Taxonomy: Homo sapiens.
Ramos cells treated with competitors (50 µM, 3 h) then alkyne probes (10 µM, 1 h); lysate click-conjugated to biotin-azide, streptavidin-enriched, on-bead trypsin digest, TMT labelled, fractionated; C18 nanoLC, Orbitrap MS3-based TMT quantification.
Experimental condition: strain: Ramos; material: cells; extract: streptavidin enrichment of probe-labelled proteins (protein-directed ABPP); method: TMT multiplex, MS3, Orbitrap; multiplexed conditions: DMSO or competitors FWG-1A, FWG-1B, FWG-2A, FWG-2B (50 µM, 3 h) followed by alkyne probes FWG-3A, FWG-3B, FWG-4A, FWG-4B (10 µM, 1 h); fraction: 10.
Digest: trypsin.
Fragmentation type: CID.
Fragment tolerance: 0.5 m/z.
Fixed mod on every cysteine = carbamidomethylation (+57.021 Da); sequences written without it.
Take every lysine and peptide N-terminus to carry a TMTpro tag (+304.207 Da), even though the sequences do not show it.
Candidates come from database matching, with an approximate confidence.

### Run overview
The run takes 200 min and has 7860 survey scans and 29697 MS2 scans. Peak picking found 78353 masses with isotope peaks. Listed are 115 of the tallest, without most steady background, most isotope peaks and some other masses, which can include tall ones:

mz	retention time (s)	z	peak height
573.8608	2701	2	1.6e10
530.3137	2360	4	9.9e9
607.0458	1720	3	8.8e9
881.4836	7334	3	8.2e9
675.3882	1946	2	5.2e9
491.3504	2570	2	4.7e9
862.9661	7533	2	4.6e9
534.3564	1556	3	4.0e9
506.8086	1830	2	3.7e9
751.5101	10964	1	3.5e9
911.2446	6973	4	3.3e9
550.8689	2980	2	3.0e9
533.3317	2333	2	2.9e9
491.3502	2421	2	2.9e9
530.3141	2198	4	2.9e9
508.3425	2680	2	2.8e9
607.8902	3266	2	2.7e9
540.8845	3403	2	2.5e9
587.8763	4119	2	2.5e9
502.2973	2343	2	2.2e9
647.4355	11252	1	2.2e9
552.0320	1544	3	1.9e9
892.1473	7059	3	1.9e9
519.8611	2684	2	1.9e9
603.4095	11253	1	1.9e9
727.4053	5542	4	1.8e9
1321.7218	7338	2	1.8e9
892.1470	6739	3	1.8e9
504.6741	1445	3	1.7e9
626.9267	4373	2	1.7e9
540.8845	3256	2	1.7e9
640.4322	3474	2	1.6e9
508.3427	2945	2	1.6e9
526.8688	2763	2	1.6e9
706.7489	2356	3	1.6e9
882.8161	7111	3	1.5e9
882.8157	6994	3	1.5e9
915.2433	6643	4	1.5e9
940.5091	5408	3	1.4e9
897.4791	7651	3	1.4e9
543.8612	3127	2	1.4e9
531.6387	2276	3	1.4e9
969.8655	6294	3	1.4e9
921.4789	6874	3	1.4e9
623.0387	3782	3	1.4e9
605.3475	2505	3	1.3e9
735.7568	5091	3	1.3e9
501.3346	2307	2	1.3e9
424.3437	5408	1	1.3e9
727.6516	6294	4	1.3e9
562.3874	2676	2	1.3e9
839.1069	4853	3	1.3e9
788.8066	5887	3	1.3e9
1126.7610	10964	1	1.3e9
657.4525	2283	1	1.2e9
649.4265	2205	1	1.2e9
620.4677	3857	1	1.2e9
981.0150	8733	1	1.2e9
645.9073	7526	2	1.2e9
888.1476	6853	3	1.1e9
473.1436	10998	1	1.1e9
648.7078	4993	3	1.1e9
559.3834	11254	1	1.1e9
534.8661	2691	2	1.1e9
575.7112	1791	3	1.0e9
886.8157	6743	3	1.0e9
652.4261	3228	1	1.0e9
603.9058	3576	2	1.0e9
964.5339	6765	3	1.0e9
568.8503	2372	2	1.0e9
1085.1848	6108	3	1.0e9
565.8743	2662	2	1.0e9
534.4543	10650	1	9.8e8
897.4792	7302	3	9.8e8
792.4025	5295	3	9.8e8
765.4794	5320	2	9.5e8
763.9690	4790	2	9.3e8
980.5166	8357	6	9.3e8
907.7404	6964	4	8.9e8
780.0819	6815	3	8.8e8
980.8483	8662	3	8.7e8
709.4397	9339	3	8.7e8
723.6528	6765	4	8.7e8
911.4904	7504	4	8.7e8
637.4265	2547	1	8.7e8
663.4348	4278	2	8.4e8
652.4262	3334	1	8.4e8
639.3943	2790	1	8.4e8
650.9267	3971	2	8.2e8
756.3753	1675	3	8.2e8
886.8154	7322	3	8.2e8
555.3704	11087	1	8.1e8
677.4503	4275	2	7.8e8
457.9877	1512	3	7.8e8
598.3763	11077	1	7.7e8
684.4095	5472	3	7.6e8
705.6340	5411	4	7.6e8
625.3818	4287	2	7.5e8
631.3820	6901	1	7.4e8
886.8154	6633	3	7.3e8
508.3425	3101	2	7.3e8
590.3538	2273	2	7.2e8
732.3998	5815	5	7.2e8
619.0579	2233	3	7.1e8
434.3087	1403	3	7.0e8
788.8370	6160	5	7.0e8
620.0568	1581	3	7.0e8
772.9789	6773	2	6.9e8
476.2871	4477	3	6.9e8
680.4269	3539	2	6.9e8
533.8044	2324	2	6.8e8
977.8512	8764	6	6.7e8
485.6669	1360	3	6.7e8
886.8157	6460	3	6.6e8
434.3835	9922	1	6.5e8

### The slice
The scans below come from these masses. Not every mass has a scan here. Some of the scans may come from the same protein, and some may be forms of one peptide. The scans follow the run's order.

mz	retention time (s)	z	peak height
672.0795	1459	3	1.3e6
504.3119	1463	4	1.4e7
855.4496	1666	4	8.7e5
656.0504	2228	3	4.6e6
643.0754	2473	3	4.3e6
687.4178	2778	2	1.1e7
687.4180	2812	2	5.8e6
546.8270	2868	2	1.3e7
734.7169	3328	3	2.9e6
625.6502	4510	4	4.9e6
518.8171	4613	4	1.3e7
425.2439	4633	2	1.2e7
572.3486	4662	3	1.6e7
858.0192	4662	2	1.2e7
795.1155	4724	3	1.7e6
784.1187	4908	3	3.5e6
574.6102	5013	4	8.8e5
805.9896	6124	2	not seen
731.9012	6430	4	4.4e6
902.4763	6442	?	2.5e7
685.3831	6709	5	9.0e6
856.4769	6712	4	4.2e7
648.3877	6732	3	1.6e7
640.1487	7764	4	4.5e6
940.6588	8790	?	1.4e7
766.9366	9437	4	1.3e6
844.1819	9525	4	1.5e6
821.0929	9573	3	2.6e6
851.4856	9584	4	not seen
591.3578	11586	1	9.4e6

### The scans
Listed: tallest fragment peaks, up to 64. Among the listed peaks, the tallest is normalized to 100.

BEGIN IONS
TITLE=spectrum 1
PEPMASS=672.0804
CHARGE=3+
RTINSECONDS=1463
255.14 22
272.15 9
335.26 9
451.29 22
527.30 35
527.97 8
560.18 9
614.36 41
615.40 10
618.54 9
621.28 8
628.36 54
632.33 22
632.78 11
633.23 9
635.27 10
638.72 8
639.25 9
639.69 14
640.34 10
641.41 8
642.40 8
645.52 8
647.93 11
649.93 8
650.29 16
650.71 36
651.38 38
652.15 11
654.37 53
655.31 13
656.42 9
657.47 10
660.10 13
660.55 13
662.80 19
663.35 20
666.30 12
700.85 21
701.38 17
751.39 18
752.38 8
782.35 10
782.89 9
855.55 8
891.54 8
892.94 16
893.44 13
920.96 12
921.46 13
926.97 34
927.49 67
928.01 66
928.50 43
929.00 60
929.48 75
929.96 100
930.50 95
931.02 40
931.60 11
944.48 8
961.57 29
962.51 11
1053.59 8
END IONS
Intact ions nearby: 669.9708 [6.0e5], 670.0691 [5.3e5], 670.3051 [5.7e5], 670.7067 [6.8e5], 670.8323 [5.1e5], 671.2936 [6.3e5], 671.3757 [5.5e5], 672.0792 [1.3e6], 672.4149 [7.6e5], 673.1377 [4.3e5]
Annotation: 451.29 y_1 | 614.36 y_2 | 751.39 y_3 | 961.57 y_5 | 621.28 b_3 | 1053.59 b_4 | 527.30 b_4^2+ | 632.33 b_6^2+ | 700.85 b_7^2+ | 782.35 b_8^2+ | 666.30 parent-18^3+ | 615.40 y_2 isotope | 752.38 y_3 isotope | 962.51 y_5 isotope
Assignment: STQKPLHYK
Conf.: 0.90
Close rivals: -
Source protein: Peptidyl-prolyl cis-trans isomerase G (PPIG, Q13427)

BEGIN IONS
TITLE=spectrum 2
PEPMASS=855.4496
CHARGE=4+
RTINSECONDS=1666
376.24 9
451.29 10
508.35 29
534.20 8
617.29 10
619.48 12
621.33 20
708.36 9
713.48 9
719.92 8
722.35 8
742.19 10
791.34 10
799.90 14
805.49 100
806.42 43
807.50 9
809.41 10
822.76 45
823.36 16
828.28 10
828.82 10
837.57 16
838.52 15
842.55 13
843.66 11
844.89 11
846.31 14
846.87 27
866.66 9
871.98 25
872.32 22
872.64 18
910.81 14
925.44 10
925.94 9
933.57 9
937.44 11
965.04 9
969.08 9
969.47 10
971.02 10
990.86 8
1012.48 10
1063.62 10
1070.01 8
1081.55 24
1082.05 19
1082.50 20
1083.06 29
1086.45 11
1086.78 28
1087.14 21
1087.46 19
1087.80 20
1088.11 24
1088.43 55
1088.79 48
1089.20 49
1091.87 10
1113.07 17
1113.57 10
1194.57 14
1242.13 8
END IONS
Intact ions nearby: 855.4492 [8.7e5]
Annotation: 451.29 y_1 | 508.35 y_2 | 708.36 y_4 | 805.49 y_5 | 619.48 y_6^2+ | 719.92 y_8^2+ | 799.90 y_9^2+ | 969.47 y_12^2+ | 1012.48 y_13^2+ | 1070.01 y_14^2+ | 1113.07 y_15^2+ | 1242.13 y_18^2+ | 376.24 b_1 | 722.35 b_5 | 809.41 b_6 | 937.44 b_7 | 1081.55 b_9 | 1194.57 b_10 | 621.33 b_4 or y_3 | 806.42 y_5 isotope
Assignment: AASSTSQSGLSNSSHNCSNKPSIGK
Conf.: 0.99
Close rivals: -
Source protein: Hyccin (HYCC1, Q9BYI3)

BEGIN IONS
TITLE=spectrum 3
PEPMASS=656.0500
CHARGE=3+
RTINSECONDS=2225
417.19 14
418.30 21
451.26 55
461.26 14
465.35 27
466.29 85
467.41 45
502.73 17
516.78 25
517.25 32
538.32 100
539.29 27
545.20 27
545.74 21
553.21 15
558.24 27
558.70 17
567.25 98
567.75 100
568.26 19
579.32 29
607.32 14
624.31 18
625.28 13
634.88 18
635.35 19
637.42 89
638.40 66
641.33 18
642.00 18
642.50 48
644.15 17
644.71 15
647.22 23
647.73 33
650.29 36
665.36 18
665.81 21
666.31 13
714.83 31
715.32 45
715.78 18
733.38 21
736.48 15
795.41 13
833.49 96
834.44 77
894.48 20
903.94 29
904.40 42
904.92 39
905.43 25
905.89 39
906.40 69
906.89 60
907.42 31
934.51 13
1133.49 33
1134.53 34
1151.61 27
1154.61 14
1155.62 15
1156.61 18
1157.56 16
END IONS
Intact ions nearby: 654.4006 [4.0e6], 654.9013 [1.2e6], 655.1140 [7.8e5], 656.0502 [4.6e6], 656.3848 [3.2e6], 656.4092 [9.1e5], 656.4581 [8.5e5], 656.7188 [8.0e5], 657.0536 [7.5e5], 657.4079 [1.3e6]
Annotation: 451.26 y_1 | 538.32 y_2 | 637.42 y_3 | 736.48 y_4 | 833.49 y_5 | 417.19 y_5^2+ | 934.51 y_6 | 461.26 b_1 | 517.25 b_6^2+ | 1133.49 b_7 | 567.75 b_7^2+ | 665.81 b_9^2+ | 715.32 b_10^2+ | 558.24 b_7-18^2+ or b_2-17 | 650.29 parent-18^3+ | 539.29 y_2 isotope
Assignment: RNSCPLTPVVSK
Conf.: 0.99
Close rivals: -
Source protein: rRNA methyltransferase 1, mitochondrial (MRM1, Q6IN84)

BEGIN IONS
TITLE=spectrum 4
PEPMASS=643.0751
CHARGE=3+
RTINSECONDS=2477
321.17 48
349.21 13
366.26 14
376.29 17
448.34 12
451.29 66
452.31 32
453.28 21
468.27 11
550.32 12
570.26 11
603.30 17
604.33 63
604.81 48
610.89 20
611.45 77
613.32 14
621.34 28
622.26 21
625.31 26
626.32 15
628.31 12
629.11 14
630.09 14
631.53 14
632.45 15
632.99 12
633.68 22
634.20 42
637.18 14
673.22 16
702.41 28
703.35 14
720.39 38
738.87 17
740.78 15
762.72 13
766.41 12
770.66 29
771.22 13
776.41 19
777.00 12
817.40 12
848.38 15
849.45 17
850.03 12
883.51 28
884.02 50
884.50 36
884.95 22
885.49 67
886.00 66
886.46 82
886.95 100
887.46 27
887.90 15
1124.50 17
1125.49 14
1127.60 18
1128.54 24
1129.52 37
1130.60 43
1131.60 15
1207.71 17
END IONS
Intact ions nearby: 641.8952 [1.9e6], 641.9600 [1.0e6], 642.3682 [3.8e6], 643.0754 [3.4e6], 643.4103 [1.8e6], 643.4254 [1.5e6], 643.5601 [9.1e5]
Annotation: 451.29 y_1 | 883.51 y_2 | 1207.71 y_5 | 604.33 y_5^2+ | 776.41 y_9^2+ | 376.29 b_1 | 621.34 b_4 | 720.39 b_5 | 817.40 b_6 | 738.87 b_9^2+ | 603.30 b_4-18 | 702.41 b_5-18 | 637.18 parent-18^3+ | 703.35 b_5-18 isotope
Assignment: AASSVPNLKK
Conf.: 0.99
Close rivals: -
Source protein: Microtubule-associated protein 1S (MAP1S, Q66K74)

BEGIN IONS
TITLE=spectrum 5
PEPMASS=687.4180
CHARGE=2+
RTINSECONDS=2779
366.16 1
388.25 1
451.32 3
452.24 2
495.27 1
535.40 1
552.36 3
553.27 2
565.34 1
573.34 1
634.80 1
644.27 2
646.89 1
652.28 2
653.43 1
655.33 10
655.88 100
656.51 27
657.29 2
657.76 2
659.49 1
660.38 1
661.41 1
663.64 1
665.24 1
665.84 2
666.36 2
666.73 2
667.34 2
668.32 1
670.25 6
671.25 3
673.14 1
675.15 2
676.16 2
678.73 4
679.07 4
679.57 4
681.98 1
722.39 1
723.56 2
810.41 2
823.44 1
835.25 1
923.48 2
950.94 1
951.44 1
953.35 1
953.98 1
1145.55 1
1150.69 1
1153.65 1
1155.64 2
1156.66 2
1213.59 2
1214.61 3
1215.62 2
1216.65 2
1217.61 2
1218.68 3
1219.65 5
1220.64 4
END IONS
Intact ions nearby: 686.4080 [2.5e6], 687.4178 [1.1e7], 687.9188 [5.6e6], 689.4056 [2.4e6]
Annotation: 451.32 y_1 | 552.36 y_2 | 452.24 b_1 | 652.28 b_3 | 923.48 b_6 | 653.43 b_3 isotope
Assignment: M[Oxidation]LSGLTK
Conf.: 0.85
Close rivals: anything else [0.15]
Source protein: Condensin complex subunit 2 (NCAPH, Q15003) (or a close relative)

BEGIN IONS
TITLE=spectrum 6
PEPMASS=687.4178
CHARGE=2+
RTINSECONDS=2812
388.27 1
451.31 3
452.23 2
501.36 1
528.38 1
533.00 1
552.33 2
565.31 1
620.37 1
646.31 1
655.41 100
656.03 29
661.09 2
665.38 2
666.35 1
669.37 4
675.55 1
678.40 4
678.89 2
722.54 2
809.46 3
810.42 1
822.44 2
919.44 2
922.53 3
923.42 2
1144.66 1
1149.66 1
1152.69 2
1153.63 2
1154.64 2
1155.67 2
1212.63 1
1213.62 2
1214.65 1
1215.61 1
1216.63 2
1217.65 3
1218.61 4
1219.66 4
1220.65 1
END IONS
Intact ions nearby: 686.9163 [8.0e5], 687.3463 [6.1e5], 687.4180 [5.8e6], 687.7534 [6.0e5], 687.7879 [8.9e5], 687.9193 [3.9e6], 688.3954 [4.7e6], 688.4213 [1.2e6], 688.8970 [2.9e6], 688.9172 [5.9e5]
Annotation: 451.31 y_1 | 552.33 y_2 | 665.38 y_3 | 809.46 y_5 | 922.53 y_6 | 822.44 b_5 | 678.40 parent-18^2+ | 810.42 y_5 isotope
Assignment: M[Oxidation]LSGLTK
Conf.: 0.85
Close rivals: anything else [0.15]
Source protein: Condensin complex subunit 2 (NCAPH, Q15003) (or a close relative)

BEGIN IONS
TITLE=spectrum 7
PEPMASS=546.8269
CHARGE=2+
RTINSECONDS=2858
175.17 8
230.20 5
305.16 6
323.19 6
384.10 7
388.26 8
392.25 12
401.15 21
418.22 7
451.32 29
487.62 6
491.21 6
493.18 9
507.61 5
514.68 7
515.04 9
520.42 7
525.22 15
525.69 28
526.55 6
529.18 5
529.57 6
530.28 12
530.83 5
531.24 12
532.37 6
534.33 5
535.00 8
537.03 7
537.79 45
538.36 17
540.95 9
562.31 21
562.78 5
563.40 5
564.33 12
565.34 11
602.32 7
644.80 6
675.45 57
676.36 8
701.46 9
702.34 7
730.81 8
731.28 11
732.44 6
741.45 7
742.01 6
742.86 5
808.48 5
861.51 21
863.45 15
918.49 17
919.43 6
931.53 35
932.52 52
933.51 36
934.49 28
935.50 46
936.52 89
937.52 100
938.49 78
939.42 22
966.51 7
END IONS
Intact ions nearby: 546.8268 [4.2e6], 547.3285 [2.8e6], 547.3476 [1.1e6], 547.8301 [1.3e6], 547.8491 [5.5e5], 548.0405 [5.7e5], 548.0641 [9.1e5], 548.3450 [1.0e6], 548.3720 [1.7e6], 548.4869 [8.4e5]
Annotation: 175.17 y_1 | 418.22 y_3 | 531.24 y_4 | 602.32 y_5 | 701.46 y_6 | 392.25 b_1 | 491.21 b_2 | 562.31 b_3 | 675.45 b_4 | 861.51 b_5 | 918.49 b_6 | 401.15 y_3-17 | 534.33 a_3 | 537.79 parent-18^2+ | 676.36 b_4 isotope | 919.43 b_6 isotope
Assignment: SVAIWGR
Conf.: 0.99
Close rivals: -
Source protein: Peroxisomal leader peptide-processing protease (TYSND1, Q2T9J0)

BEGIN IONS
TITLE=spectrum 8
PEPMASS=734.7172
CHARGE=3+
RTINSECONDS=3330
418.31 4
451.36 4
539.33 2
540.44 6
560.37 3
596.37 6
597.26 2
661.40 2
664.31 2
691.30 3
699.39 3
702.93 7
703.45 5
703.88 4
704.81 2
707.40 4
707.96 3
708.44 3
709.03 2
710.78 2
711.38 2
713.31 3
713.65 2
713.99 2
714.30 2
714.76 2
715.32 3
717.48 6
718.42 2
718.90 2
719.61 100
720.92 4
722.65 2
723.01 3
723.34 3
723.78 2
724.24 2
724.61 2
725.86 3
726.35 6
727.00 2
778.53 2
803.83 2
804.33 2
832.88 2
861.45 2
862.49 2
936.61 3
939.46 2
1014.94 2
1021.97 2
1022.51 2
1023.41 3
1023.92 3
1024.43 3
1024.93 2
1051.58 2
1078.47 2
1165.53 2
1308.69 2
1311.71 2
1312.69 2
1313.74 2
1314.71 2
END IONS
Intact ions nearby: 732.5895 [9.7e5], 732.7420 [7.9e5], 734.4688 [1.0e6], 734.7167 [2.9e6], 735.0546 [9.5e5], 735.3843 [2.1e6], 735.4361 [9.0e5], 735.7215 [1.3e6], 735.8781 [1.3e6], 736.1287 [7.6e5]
Annotation: 539.33 y_5 | 596.37 y_6 | 1165.53 y_11 | 418.31 b_1 | 560.37 b_3 | 778.53 b_5 | 936.61 b_7 | 597.26 y_6 isotope
Assignment: LAAFAGTTSGCHQGPGPLR
Conf.: 0.90
Close rivals: -
Source protein: Inactive tyrosine-protein kinase PRAG1 (PRAG1, Q86YV5)

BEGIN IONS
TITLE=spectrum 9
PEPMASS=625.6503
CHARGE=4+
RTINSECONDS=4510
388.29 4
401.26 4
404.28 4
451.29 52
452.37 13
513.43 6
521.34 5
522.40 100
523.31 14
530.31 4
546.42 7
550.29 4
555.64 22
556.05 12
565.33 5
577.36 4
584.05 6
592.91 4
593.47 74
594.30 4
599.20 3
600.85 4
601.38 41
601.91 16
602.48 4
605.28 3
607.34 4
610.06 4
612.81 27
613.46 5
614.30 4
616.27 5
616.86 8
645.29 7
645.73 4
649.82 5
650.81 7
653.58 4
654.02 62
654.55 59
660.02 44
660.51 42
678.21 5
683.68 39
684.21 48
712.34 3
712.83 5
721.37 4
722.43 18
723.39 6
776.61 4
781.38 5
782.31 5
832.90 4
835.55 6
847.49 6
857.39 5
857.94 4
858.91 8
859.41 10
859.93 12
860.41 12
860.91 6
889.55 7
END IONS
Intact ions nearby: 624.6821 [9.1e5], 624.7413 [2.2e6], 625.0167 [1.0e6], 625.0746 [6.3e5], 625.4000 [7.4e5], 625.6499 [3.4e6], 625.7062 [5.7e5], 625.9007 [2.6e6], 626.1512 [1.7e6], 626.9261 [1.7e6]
Annotation: 451.29 y_1 | 522.40 y_2 | 722.43 y_4 | 835.55 y_5 | 556.05 b_10^3+ | 593.47 b_11^3+ | 660.51 b_13^3+ | 601.38 y_9^2+ or b_5^2+ | 452.37 y_1 isotope | 523.31 y_2 isotope | 723.39 y_4 isotope
Assignment: DIVHKPGPIVLTVAK
Conf.: 0.95
Close rivals: -
Source protein: Segment polarity protein dishevelled homolog DVL-2 (DVL2, O14641)

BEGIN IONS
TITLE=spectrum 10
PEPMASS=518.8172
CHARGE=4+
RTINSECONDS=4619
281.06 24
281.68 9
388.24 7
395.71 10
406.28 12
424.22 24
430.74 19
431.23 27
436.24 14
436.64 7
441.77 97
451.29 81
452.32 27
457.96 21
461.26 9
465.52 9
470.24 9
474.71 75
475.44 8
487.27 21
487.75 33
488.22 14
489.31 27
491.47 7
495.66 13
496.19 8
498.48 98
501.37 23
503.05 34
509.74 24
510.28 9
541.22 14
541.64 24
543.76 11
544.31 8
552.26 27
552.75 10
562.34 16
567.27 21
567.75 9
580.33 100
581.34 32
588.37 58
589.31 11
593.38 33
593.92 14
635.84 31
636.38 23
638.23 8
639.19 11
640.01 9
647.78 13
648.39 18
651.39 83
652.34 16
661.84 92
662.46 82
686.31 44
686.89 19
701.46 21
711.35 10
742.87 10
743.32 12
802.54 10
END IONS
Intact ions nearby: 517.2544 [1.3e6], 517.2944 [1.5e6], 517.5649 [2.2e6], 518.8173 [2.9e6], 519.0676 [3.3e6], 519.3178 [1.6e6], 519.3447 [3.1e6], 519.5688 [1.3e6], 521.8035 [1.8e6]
Annotation: 451.29 y_1 | 580.33 y_2 | 651.39 y_3 | 567.27 y_7^2+ | 635.84 y_8^2+ | 686.31 y_9^2+ | 742.87 y_10^2+ | 489.31 b_2 | 588.37 b_3 | 701.46 b_4 | 802.54 b_5 | 470.24 b_6^2+ | 543.76 b_7^2+ | 593.38 b_8^2+ | 661.84 b_9^2+ | 441.77 b_9^3+ | 711.35 b_10^2+ | 474.71 b_10^3+ | 498.48 b_11^3+ | 562.34 y_2-18 | 461.26 b_6-18^2+ or a_2 | 452.32 y_1 isotope | 581.34 y_2 isotope | 589.31 b_3 isotope | 652.34 y_3 isotope
Assignment: ALVITHFVHVAEK
Conf.: 0.99
Close rivals: -
Source protein: RAS guanyl-releasing protein 2 (RASGRP2, Q7LDG7)

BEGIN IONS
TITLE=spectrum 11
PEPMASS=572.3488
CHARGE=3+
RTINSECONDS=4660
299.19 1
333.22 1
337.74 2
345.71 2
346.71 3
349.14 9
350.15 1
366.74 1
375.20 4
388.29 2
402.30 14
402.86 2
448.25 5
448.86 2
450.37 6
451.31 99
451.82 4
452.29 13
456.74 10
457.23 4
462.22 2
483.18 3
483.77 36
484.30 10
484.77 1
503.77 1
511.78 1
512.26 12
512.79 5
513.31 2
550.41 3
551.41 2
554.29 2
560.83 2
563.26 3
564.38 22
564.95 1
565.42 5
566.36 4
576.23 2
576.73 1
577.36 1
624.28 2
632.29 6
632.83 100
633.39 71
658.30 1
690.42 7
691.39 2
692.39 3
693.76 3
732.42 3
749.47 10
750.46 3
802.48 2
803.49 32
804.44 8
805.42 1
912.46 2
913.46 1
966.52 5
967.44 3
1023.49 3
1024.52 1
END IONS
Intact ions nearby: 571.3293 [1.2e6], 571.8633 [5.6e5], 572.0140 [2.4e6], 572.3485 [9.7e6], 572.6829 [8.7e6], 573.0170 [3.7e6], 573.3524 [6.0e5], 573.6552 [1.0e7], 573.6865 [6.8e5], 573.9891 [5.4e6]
Annotation: 451.31 y_1 | 564.38 y_2 | 692.39 y_3 | 346.71 y_3^2+ | 749.47 y_4 | 375.20 y_4^2+ | 912.46 y_5 | 456.74 y_5^2+ | 690.42 b_4 | 803.49 b_5 | 402.30 b_5^2+ | 966.52 b_6 | 483.77 b_6^2+ | 1023.49 b_7 | 512.26 b_7^2+ | 632.83 b_9^2+ | 732.42 y_4-17 | 691.39 b_4 isotope | 750.46 y_4 isotope | 804.44 b_5 isotope | 913.46 y_5 isotope | 967.44 b_6 isotope | 1024.52 b_7 isotope
Assignment: ASNLLYGQLK
Conf.: 0.99
Close rivals: -
Source protein: DnaJ homolog subfamily C member 10 (DNAJC10, Q8IXB1)

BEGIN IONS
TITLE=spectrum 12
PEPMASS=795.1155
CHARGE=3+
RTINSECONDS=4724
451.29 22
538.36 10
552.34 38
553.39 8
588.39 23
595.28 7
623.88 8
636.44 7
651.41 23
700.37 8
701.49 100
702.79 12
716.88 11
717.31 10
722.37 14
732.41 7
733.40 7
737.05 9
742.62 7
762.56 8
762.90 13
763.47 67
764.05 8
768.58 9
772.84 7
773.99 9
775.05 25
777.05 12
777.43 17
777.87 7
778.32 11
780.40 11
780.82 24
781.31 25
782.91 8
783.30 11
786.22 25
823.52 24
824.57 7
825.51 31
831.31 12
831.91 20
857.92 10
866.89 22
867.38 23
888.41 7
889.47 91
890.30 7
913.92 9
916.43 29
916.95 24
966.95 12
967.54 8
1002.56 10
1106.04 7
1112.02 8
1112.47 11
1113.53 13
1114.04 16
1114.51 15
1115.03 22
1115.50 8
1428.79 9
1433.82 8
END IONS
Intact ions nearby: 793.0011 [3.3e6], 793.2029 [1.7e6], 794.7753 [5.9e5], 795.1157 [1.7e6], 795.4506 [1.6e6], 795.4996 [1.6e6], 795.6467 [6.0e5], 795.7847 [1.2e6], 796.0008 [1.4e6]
Annotation: 451.29 y_1 | 552.34 y_2 | 651.41 y_3 | 722.37 y_4 | 823.52 y_5 | 595.28 b_7^2+ | 623.88 b_8^2+ | 716.88 b_9^2+ | 780.82 b_10^2+ | 831.91 b_11^2+ | 866.89 b_12^2+ | 916.43 b_13^2+ | 966.95 b_14^2+ | 782.91 y_11-18^2+ | 857.92 b_12-18^2+ | 553.39 y_2 isotope | 824.57 y_5 isotope
Assignment: NRPEFLQGWQTAVTK
Conf.: 0.99
Close rivals: -
Source protein: Sentrin-specific protease 5 (SENP5, Q96HI0)

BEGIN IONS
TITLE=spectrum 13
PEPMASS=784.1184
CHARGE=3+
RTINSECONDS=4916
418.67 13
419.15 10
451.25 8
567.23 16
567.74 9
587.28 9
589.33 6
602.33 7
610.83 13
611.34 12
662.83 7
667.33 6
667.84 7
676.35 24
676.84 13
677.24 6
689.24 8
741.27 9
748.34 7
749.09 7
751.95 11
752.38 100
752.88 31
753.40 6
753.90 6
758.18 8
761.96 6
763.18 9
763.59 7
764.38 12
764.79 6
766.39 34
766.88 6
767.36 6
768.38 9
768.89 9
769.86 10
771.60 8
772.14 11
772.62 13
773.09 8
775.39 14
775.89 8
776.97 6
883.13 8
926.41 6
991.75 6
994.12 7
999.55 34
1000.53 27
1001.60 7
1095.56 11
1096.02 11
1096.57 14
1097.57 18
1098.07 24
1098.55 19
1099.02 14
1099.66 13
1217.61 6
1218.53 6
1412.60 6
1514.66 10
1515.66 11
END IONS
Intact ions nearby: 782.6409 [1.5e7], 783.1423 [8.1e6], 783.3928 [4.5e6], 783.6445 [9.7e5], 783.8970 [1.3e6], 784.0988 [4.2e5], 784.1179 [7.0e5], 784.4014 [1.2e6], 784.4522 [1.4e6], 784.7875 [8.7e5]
Annotation: 419.15 y_3 | 587.28 y_5 | 999.55 y_9 | 1217.61 y_11 | 1514.66 y_14 | 758.18 y_14^2+ | 418.67 b_2^2+ | 567.23 b_5^2+ | 610.83 b_6^2+ | 676.35 b_7^2+ | 775.39 b_9^2+ | 766.39 b_9-18^2+ | 1515.66 y_14 isotope
Assignment: KVPAESMPTLTPAFPR
Conf.: 0.90
Close rivals: -
Source protein: Lysine-specific demethylase 3B (KDM3B, Q7LBC6)

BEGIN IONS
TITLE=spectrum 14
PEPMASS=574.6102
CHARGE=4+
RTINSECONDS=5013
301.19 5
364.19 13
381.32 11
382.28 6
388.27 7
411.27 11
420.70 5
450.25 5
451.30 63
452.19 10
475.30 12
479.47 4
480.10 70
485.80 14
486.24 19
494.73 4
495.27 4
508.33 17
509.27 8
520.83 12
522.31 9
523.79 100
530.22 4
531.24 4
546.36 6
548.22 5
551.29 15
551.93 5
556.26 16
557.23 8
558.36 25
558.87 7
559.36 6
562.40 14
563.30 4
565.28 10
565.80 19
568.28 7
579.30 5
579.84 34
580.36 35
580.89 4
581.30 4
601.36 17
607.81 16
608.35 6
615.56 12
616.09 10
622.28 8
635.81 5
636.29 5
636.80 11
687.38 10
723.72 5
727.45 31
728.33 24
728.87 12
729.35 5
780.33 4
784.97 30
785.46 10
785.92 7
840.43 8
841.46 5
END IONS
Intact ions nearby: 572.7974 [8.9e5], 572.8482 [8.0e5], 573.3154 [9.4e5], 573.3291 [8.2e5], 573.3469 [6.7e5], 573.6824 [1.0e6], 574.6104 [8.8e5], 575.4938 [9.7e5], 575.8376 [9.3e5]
Annotation: 451.30 y_1 | 580.36 y_2 | 727.45 y_3 | 840.43 y_4 | 520.83 y_6^2+ | 558.36 b_3 | 579.84 b_6^2+ | 728.87 b_9^2+ | 784.97 b_10^2+ | 562.40 y_2-18 | 452.19 y_1 isotope | 841.46 y_4 isotope
Assignment: GPVPAKPTVLFEK
Conf.: 0.99
Close rivals: -
Source protein: Microtubule-associated protein 1S (MAP1S, Q66K74)

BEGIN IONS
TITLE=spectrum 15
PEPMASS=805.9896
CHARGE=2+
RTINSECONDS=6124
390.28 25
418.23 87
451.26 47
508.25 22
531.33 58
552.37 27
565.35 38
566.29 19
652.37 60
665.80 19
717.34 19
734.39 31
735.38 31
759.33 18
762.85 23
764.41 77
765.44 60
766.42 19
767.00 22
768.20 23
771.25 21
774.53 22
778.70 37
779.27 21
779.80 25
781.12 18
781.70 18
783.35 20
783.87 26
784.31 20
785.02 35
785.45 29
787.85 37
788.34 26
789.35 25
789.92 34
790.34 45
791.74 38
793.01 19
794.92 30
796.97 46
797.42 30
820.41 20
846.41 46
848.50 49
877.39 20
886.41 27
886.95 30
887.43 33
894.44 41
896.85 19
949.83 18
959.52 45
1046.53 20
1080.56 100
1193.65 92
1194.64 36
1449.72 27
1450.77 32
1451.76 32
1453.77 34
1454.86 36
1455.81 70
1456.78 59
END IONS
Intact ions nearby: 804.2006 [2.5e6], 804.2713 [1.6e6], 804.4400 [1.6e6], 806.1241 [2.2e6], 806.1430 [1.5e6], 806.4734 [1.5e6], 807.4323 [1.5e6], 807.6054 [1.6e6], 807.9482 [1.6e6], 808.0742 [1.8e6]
Annotation: 451.26 y_1 | 508.25 y_2 | 565.35 y_3 | 652.37 y_4 | 765.44 y_5 | 894.44 y_6 | 1080.56 y_7 | 1193.65 y_8 | 418.23 b_1 | 531.33 b_2 | 717.34 b_3 | 846.41 b_4 | 959.52 b_5 | 1046.53 b_6 | 877.39 y_6-17 | 390.28 a_1 | 796.97 parent-18^2+ | 766.42 y_5 isotope | 1194.64 y_8 isotope
Assignment: LIWEISGGK
Conf.: 0.99
Close rivals: -
Source protein: Zinc finger CCCH domain-containing protein 11A (ZC3H11A, O75152)

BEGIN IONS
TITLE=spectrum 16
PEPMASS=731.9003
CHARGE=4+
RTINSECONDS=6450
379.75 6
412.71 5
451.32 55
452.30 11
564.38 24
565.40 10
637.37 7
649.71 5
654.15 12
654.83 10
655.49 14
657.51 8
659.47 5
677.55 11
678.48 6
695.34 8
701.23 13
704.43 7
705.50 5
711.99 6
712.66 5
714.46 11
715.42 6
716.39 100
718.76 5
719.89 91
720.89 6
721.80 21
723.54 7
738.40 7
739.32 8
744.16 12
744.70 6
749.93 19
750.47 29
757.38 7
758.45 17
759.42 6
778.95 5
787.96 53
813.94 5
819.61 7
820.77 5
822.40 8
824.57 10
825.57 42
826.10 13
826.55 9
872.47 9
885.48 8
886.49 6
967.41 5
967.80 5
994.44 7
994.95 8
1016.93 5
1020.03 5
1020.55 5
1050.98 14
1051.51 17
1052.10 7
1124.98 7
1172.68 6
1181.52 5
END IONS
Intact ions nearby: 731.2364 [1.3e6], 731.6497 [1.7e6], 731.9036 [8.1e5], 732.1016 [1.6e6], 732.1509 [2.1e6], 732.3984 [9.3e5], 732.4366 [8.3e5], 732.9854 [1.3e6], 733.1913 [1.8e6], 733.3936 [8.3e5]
Annotation: -
Assignment: no reliable match

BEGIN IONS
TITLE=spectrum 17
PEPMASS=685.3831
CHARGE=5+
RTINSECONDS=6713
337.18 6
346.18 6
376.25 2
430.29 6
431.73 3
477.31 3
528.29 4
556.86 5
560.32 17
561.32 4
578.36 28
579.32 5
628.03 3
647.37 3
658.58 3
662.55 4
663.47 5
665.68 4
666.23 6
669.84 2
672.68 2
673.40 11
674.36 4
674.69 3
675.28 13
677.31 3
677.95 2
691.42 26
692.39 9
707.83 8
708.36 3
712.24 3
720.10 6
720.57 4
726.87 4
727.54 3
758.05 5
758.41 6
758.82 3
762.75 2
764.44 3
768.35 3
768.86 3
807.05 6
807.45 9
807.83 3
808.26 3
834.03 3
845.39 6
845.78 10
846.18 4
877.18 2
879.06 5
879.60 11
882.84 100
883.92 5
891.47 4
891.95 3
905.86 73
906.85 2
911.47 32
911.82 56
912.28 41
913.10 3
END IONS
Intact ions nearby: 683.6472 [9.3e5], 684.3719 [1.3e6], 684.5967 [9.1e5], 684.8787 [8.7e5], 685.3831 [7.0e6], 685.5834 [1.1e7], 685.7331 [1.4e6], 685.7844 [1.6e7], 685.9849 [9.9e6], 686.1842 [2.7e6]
Annotation: 430.29 y_4 | 807.45 y_18^3+ | 845.78 y_19^3+ | 911.82 y_21^3+ | 376.25 b_1 | 477.31 b_2 | 578.36 b_3 | 691.42 b_4 | 560.32 b_3-18 | 673.40 b_4-18 | 561.32 b_3-18 isotope | 579.32 b_3 isotope | 674.36 b_4-18 isotope | 692.39 b_4 isotope
Assignment: ATTLPTDFNYNVDTLVQLHLKPGTR
Conf.: 0.99
Close rivals: -
Source protein: Condensin complex subunit 2 (NCAPH, Q15003)

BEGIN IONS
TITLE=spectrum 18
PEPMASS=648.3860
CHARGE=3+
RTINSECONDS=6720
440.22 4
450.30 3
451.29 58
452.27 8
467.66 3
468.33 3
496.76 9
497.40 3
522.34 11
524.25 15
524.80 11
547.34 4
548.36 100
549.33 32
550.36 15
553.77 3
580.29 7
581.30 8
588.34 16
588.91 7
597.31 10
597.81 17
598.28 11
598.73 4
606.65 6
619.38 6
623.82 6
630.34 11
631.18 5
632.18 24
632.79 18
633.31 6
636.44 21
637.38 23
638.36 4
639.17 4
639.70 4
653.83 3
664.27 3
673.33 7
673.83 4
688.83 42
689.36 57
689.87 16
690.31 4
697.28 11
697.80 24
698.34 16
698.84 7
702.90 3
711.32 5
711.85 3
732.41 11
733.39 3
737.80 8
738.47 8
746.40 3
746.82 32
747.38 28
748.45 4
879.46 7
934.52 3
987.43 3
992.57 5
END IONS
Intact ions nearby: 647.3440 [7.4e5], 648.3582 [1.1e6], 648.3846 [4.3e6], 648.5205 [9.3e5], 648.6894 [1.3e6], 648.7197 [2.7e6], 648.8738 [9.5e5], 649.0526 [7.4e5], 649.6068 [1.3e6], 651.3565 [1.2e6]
Annotation: 451.29 y_1 | 522.34 y_2 | 637.38 y_3 | 732.41 b_4 | 879.46 b_5 | 992.57 b_6 | 496.76 b_6^2+ | 746.82 b_11^2+ | 588.34 b_8-18^2+ | 597.31 b_8^2+ or y_8-18^2+ | 452.27 y_1 isotope | 638.36 y_3 isotope
Assignment: NSILFLNSLDAK
Conf.: 0.95
Close rivals: -
Source protein: DnaJ homolog subfamily C member 10 (DNAJC10, Q8IXB1)

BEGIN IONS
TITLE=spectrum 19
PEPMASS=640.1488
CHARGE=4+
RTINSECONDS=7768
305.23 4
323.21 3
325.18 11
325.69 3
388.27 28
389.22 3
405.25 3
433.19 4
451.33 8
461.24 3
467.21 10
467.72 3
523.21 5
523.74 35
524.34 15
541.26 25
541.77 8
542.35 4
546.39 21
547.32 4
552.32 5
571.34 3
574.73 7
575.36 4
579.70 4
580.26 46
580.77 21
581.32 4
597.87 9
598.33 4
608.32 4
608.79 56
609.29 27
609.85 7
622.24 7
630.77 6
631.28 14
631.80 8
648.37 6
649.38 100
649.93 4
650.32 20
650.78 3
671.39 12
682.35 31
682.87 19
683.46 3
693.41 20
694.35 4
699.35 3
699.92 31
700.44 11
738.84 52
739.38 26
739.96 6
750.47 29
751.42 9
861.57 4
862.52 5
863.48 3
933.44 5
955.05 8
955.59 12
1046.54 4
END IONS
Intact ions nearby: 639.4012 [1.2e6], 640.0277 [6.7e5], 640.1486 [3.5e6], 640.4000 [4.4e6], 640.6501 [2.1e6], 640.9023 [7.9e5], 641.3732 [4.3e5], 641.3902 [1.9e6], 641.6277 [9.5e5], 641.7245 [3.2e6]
Annotation: 451.33 y_1 | 552.32 y_2 | 649.38 y_3 | 325.18 y_3^2+ | 597.87 y_5^2+ | 671.39 y_6^2+ | 699.92 y_7^2+ | 933.44 b_6 | 1046.54 b_7 | 523.74 b_7^2+ | 580.26 b_8^2+ | 608.79 b_9^2+ | 682.35 b_10^2+ | 738.84 b_11^2+ | 955.59 b_12^2+ | 467.21 y_7^3+ or b_6^2+
Assignment: AVSELELLGFIKPTK
Conf.: 0.99
Close rivals: -
Source protein: Origin recognition complex subunit 3 (ORC3, Q9UBD5)

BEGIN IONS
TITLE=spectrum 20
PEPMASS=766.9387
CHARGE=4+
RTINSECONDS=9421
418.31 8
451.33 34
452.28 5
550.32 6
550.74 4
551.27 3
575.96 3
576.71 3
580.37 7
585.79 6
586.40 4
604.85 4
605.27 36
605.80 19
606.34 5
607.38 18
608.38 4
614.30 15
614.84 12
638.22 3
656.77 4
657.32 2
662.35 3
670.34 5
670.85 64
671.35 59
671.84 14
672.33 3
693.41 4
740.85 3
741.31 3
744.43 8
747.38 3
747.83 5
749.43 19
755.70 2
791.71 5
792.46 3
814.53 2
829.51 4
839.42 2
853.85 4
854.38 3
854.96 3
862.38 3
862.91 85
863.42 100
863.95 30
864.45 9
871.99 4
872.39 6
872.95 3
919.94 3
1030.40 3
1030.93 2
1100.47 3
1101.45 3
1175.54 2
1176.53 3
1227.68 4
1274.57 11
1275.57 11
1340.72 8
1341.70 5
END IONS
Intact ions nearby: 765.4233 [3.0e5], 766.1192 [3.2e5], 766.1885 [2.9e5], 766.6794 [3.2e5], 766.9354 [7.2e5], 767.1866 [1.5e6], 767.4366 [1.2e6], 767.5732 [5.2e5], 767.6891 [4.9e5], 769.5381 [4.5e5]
Annotation: 451.33 y_1 | 550.32 y_2 | 607.38 y_3 | 740.85 y_12^2+ | 814.53 y_13^2+ | 863.42 y_14^2+ | 1275.57 y_22^2+ | 418.31 b_1 | 744.43 b_4 | 1227.68 b_9 | 614.30 b_9^2+ | 1340.72 b_10 | 670.85 b_10^2+ | 452.28 y_1 isotope | 608.38 y_3 isotope | 1341.70 b_10 isotope
Assignment: LPQTPLDTGIPFPPVFSTSSAGVK
Conf.: 0.90
Close rivals: -
Source protein: Lysine-specific demethylase 3B (KDM3B, Q7LBC6)

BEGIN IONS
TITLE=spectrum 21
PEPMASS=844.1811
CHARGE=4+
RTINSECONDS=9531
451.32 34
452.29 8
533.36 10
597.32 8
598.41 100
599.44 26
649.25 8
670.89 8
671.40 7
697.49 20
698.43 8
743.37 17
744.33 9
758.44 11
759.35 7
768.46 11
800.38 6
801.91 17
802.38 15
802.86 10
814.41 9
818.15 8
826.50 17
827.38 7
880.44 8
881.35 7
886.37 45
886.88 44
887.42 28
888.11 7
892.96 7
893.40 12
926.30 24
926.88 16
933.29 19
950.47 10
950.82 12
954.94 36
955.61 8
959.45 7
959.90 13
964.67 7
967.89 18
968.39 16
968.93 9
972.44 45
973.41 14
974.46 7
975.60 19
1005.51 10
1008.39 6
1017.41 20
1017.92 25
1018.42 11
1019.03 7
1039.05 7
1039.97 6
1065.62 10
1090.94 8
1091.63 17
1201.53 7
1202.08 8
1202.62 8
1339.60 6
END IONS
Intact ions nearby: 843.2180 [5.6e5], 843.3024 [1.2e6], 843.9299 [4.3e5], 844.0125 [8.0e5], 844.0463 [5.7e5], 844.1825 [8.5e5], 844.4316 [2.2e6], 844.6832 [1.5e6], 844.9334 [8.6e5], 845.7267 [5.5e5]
Annotation: 451.32 y_1 | 598.41 y_2 | 697.49 y_3 | 768.46 y_4 | 1065.62 y_7 | 533.36 y_7^2+ | 597.32 y_8^2+ | 670.89 y_9^2+ | 1039.05 y_15^2+ | 1202.08 y_18^2+ | 452.29 b_1 | 814.41 b_4 | 972.44 b_6 | 886.37 b_13^2+ | 967.89 b_14^2+ | 1017.41 b_15^2+ | 1090.94 b_16^2+ | 1008.39 b_15-18^2+ | 599.44 y_2 isotope | 698.43 y_3 isotope | 973.41 b_6 isotope
Assignment: FDCSSAPDICSNLYVFQPSLAVFK
Conf.: 0.99
Close rivals: -
Source protein: DnaJ homolog subfamily C member 10 (DNAJC10, Q8IXB1)

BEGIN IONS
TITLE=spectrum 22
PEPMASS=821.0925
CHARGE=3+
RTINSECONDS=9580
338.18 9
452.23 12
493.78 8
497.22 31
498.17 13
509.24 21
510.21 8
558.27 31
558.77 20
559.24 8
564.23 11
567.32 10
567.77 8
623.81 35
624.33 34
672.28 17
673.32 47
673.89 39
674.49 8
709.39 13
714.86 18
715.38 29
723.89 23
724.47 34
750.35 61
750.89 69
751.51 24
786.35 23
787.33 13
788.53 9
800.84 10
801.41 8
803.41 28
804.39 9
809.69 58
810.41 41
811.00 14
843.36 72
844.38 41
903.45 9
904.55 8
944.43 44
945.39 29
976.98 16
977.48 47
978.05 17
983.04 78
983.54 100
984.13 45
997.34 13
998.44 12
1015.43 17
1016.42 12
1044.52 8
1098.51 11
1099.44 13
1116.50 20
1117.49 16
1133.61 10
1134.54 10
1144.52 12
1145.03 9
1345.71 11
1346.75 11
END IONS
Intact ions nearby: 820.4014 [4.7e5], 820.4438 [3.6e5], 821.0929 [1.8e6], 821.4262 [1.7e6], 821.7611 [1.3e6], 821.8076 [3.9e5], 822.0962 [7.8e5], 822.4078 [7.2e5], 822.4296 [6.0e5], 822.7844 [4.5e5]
Annotation: 338.18 y_2 | 452.23 y_3 | 509.24 y_4 | 672.28 y_5 | 786.35 y_6 | 843.36 y_7 | 944.43 y_8 | 1015.43 y_9 | 1116.50 y_10 | 558.77 y_10^2+ | 903.45 b_5 | 1133.61 b_7 | 1345.71 b_9 | 673.32 b_9^2+ | 723.89 b_10^2+ | 810.41 b_12^2+ | 977.48 b_15^2+ | 1144.52 b_18^2+ | 714.86 b_10-18^2+ | 750.35 b_11-18^2+ | 510.21 y_4 isotope | 787.33 y_6 isotope | 844.38 y_7 isotope | 945.39 y_8 isotope | 1016.42 y_9 isotope | 1117.49 y_10 isotope | 1346.75 b_9 isotope
Assignment: LWEGLTELVTATGNYGNYR
Conf.: 0.99
Close rivals: -
Source protein: RAS guanyl-releasing protein 2 (RASGRP2, Q7LDG7)

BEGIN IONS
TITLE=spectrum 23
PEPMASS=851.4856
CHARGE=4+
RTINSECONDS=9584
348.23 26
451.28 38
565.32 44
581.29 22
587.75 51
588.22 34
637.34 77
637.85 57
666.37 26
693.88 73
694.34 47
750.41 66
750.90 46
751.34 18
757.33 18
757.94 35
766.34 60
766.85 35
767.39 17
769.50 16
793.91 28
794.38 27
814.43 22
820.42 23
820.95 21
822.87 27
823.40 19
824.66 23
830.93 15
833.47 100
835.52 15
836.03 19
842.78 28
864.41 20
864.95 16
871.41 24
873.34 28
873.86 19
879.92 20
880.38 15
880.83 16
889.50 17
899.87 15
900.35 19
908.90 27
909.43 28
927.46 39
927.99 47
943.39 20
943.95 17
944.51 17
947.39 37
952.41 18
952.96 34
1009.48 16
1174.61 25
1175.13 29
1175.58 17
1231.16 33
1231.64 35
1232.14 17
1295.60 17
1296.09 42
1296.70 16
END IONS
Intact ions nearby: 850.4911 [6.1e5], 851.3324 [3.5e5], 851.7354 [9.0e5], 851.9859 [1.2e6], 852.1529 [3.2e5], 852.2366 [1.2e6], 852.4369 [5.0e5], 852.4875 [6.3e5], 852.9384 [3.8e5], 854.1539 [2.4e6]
Annotation: 451.28 y_1 | 565.32 y_2 | 666.37 y_3 | 766.34 y_10^2+ | 873.34 y_12^2+ | 908.90 y_13^2+ | 952.96 y_14^2+ | 1009.48 y_15^2+ | 581.29 b_2 | 947.39 b_6 | 793.91 b_12^2+ | 879.92 b_14^2+ | 1175.13 b_19^2+ | 1231.64 b_20^2+ | 1296.09 b_21^2+ | 820.42 b_13-18^2+
Assignment: YLPPATQVVLISATLPHEILEM[Oxidation]TNK
Conf.: 0.99
Close rivals: -
Source protein: Eukaryotic initiation factor 4A-III (EIF4A3, P38919)

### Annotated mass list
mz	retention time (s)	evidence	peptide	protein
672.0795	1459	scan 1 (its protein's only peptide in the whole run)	STQKPLHYK	PPIG (rests on one peptide)
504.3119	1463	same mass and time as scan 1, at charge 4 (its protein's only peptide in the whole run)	STQKPLHYK	PPIG (rests on one peptide)
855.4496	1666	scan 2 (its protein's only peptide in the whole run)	AASSTSQSGLSNSSHNCSNKPSIGK	HYCC1 (rests on one peptide)
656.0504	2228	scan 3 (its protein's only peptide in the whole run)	RNSCPLTPVVSK	MRM1 (rests on one peptide)
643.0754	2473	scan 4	AASSVPNLKK	MAP1S
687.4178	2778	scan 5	M[Oxidation]LSGLTK	NCAPH (or a close relative)
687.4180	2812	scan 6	M[Oxidation]LSGLTK	NCAPH (or a close relative)
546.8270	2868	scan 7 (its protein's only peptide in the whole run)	SVAIWGR	TYSND1 (rests on one peptide)
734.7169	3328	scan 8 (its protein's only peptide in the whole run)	LAAFAGTTSGCHQGPGPLR	PRAG1 (rests on one peptide)
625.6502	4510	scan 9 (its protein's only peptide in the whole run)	DIVHKPGPIVLTVAK	DVL2 (rests on one peptide)
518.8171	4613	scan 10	ALVITHFVHVAEK	RASGRP2
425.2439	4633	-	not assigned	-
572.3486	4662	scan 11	ASNLLYGQLK	DNAJC10
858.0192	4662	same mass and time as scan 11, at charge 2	ASNLLYGQLK	DNAJC10
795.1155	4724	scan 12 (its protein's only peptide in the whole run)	NRPEFLQGWQTAVTK	SENP5 (rests on one peptide)
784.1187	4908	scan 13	KVPAESMPTLTPAFPR	KDM3B
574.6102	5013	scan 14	GPVPAKPTVLFEK	MAP1S
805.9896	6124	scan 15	LIWEISGGK	ZC3H11A
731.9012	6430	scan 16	not assigned	-
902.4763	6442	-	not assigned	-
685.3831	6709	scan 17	ATTLPTDFNYNVDTLVQLHLKPGTR	NCAPH
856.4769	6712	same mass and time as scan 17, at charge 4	ATTLPTDFNYNVDTLVQLHLKPGTR	NCAPH
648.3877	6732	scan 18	NSILFLNSLDAK	DNAJC10
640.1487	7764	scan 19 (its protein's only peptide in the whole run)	AVSELELLGFIKPTK	ORC3 (rests on one peptide)
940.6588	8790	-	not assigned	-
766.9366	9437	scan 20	LPQTPLDTGIPFPPVFSTSSAGVK	KDM3B
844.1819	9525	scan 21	FDCSSAPDICSNLYVFQPSLAVFK	DNAJC10
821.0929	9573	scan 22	LWEGLTELVTATGNYGNYR	RASGRP2
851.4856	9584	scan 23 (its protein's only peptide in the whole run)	YLPPATQVVLISATLPHEILEM[Oxidation]TNK	EIF4A3 (rests on one peptide)
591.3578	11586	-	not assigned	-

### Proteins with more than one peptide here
- Scans 4 and 14: 2 peptides of Microtubule-associated protein 1S (MAP1S, Q66K74). These scans cover residues 375-387 and 544-553 of its 1059 residues.
- Scans 5, 6 and 17: 2 peptides of Condensin complex subunit 2 (NCAPH, Q15003). These scans cover residues 505-529 and 686-692 of its 741 residues. 1 of the peptides could also come from a close relative.
- Scans 10 and 22: 2 peptides of RAS guanyl-releasing protein 2 (RASGRP2, Q7LDG7). These scans cover residues 221-233 and 272-290 of its 609 residues.
- Scans 11, 18 and 21: 3 peptides of DnaJ homolog subfamily C member 10 (DNAJC10, Q8IXB1). These scans cover residues 326-337, 401-424 and 493-502 of its 793 residues.
- Scans 13 and 20: 2 peptides of Lysine-specific demethylase 3B (KDM3B, Q7LBC6). These scans cover residues 592-607 and 1304-1327 of its 1761 residues.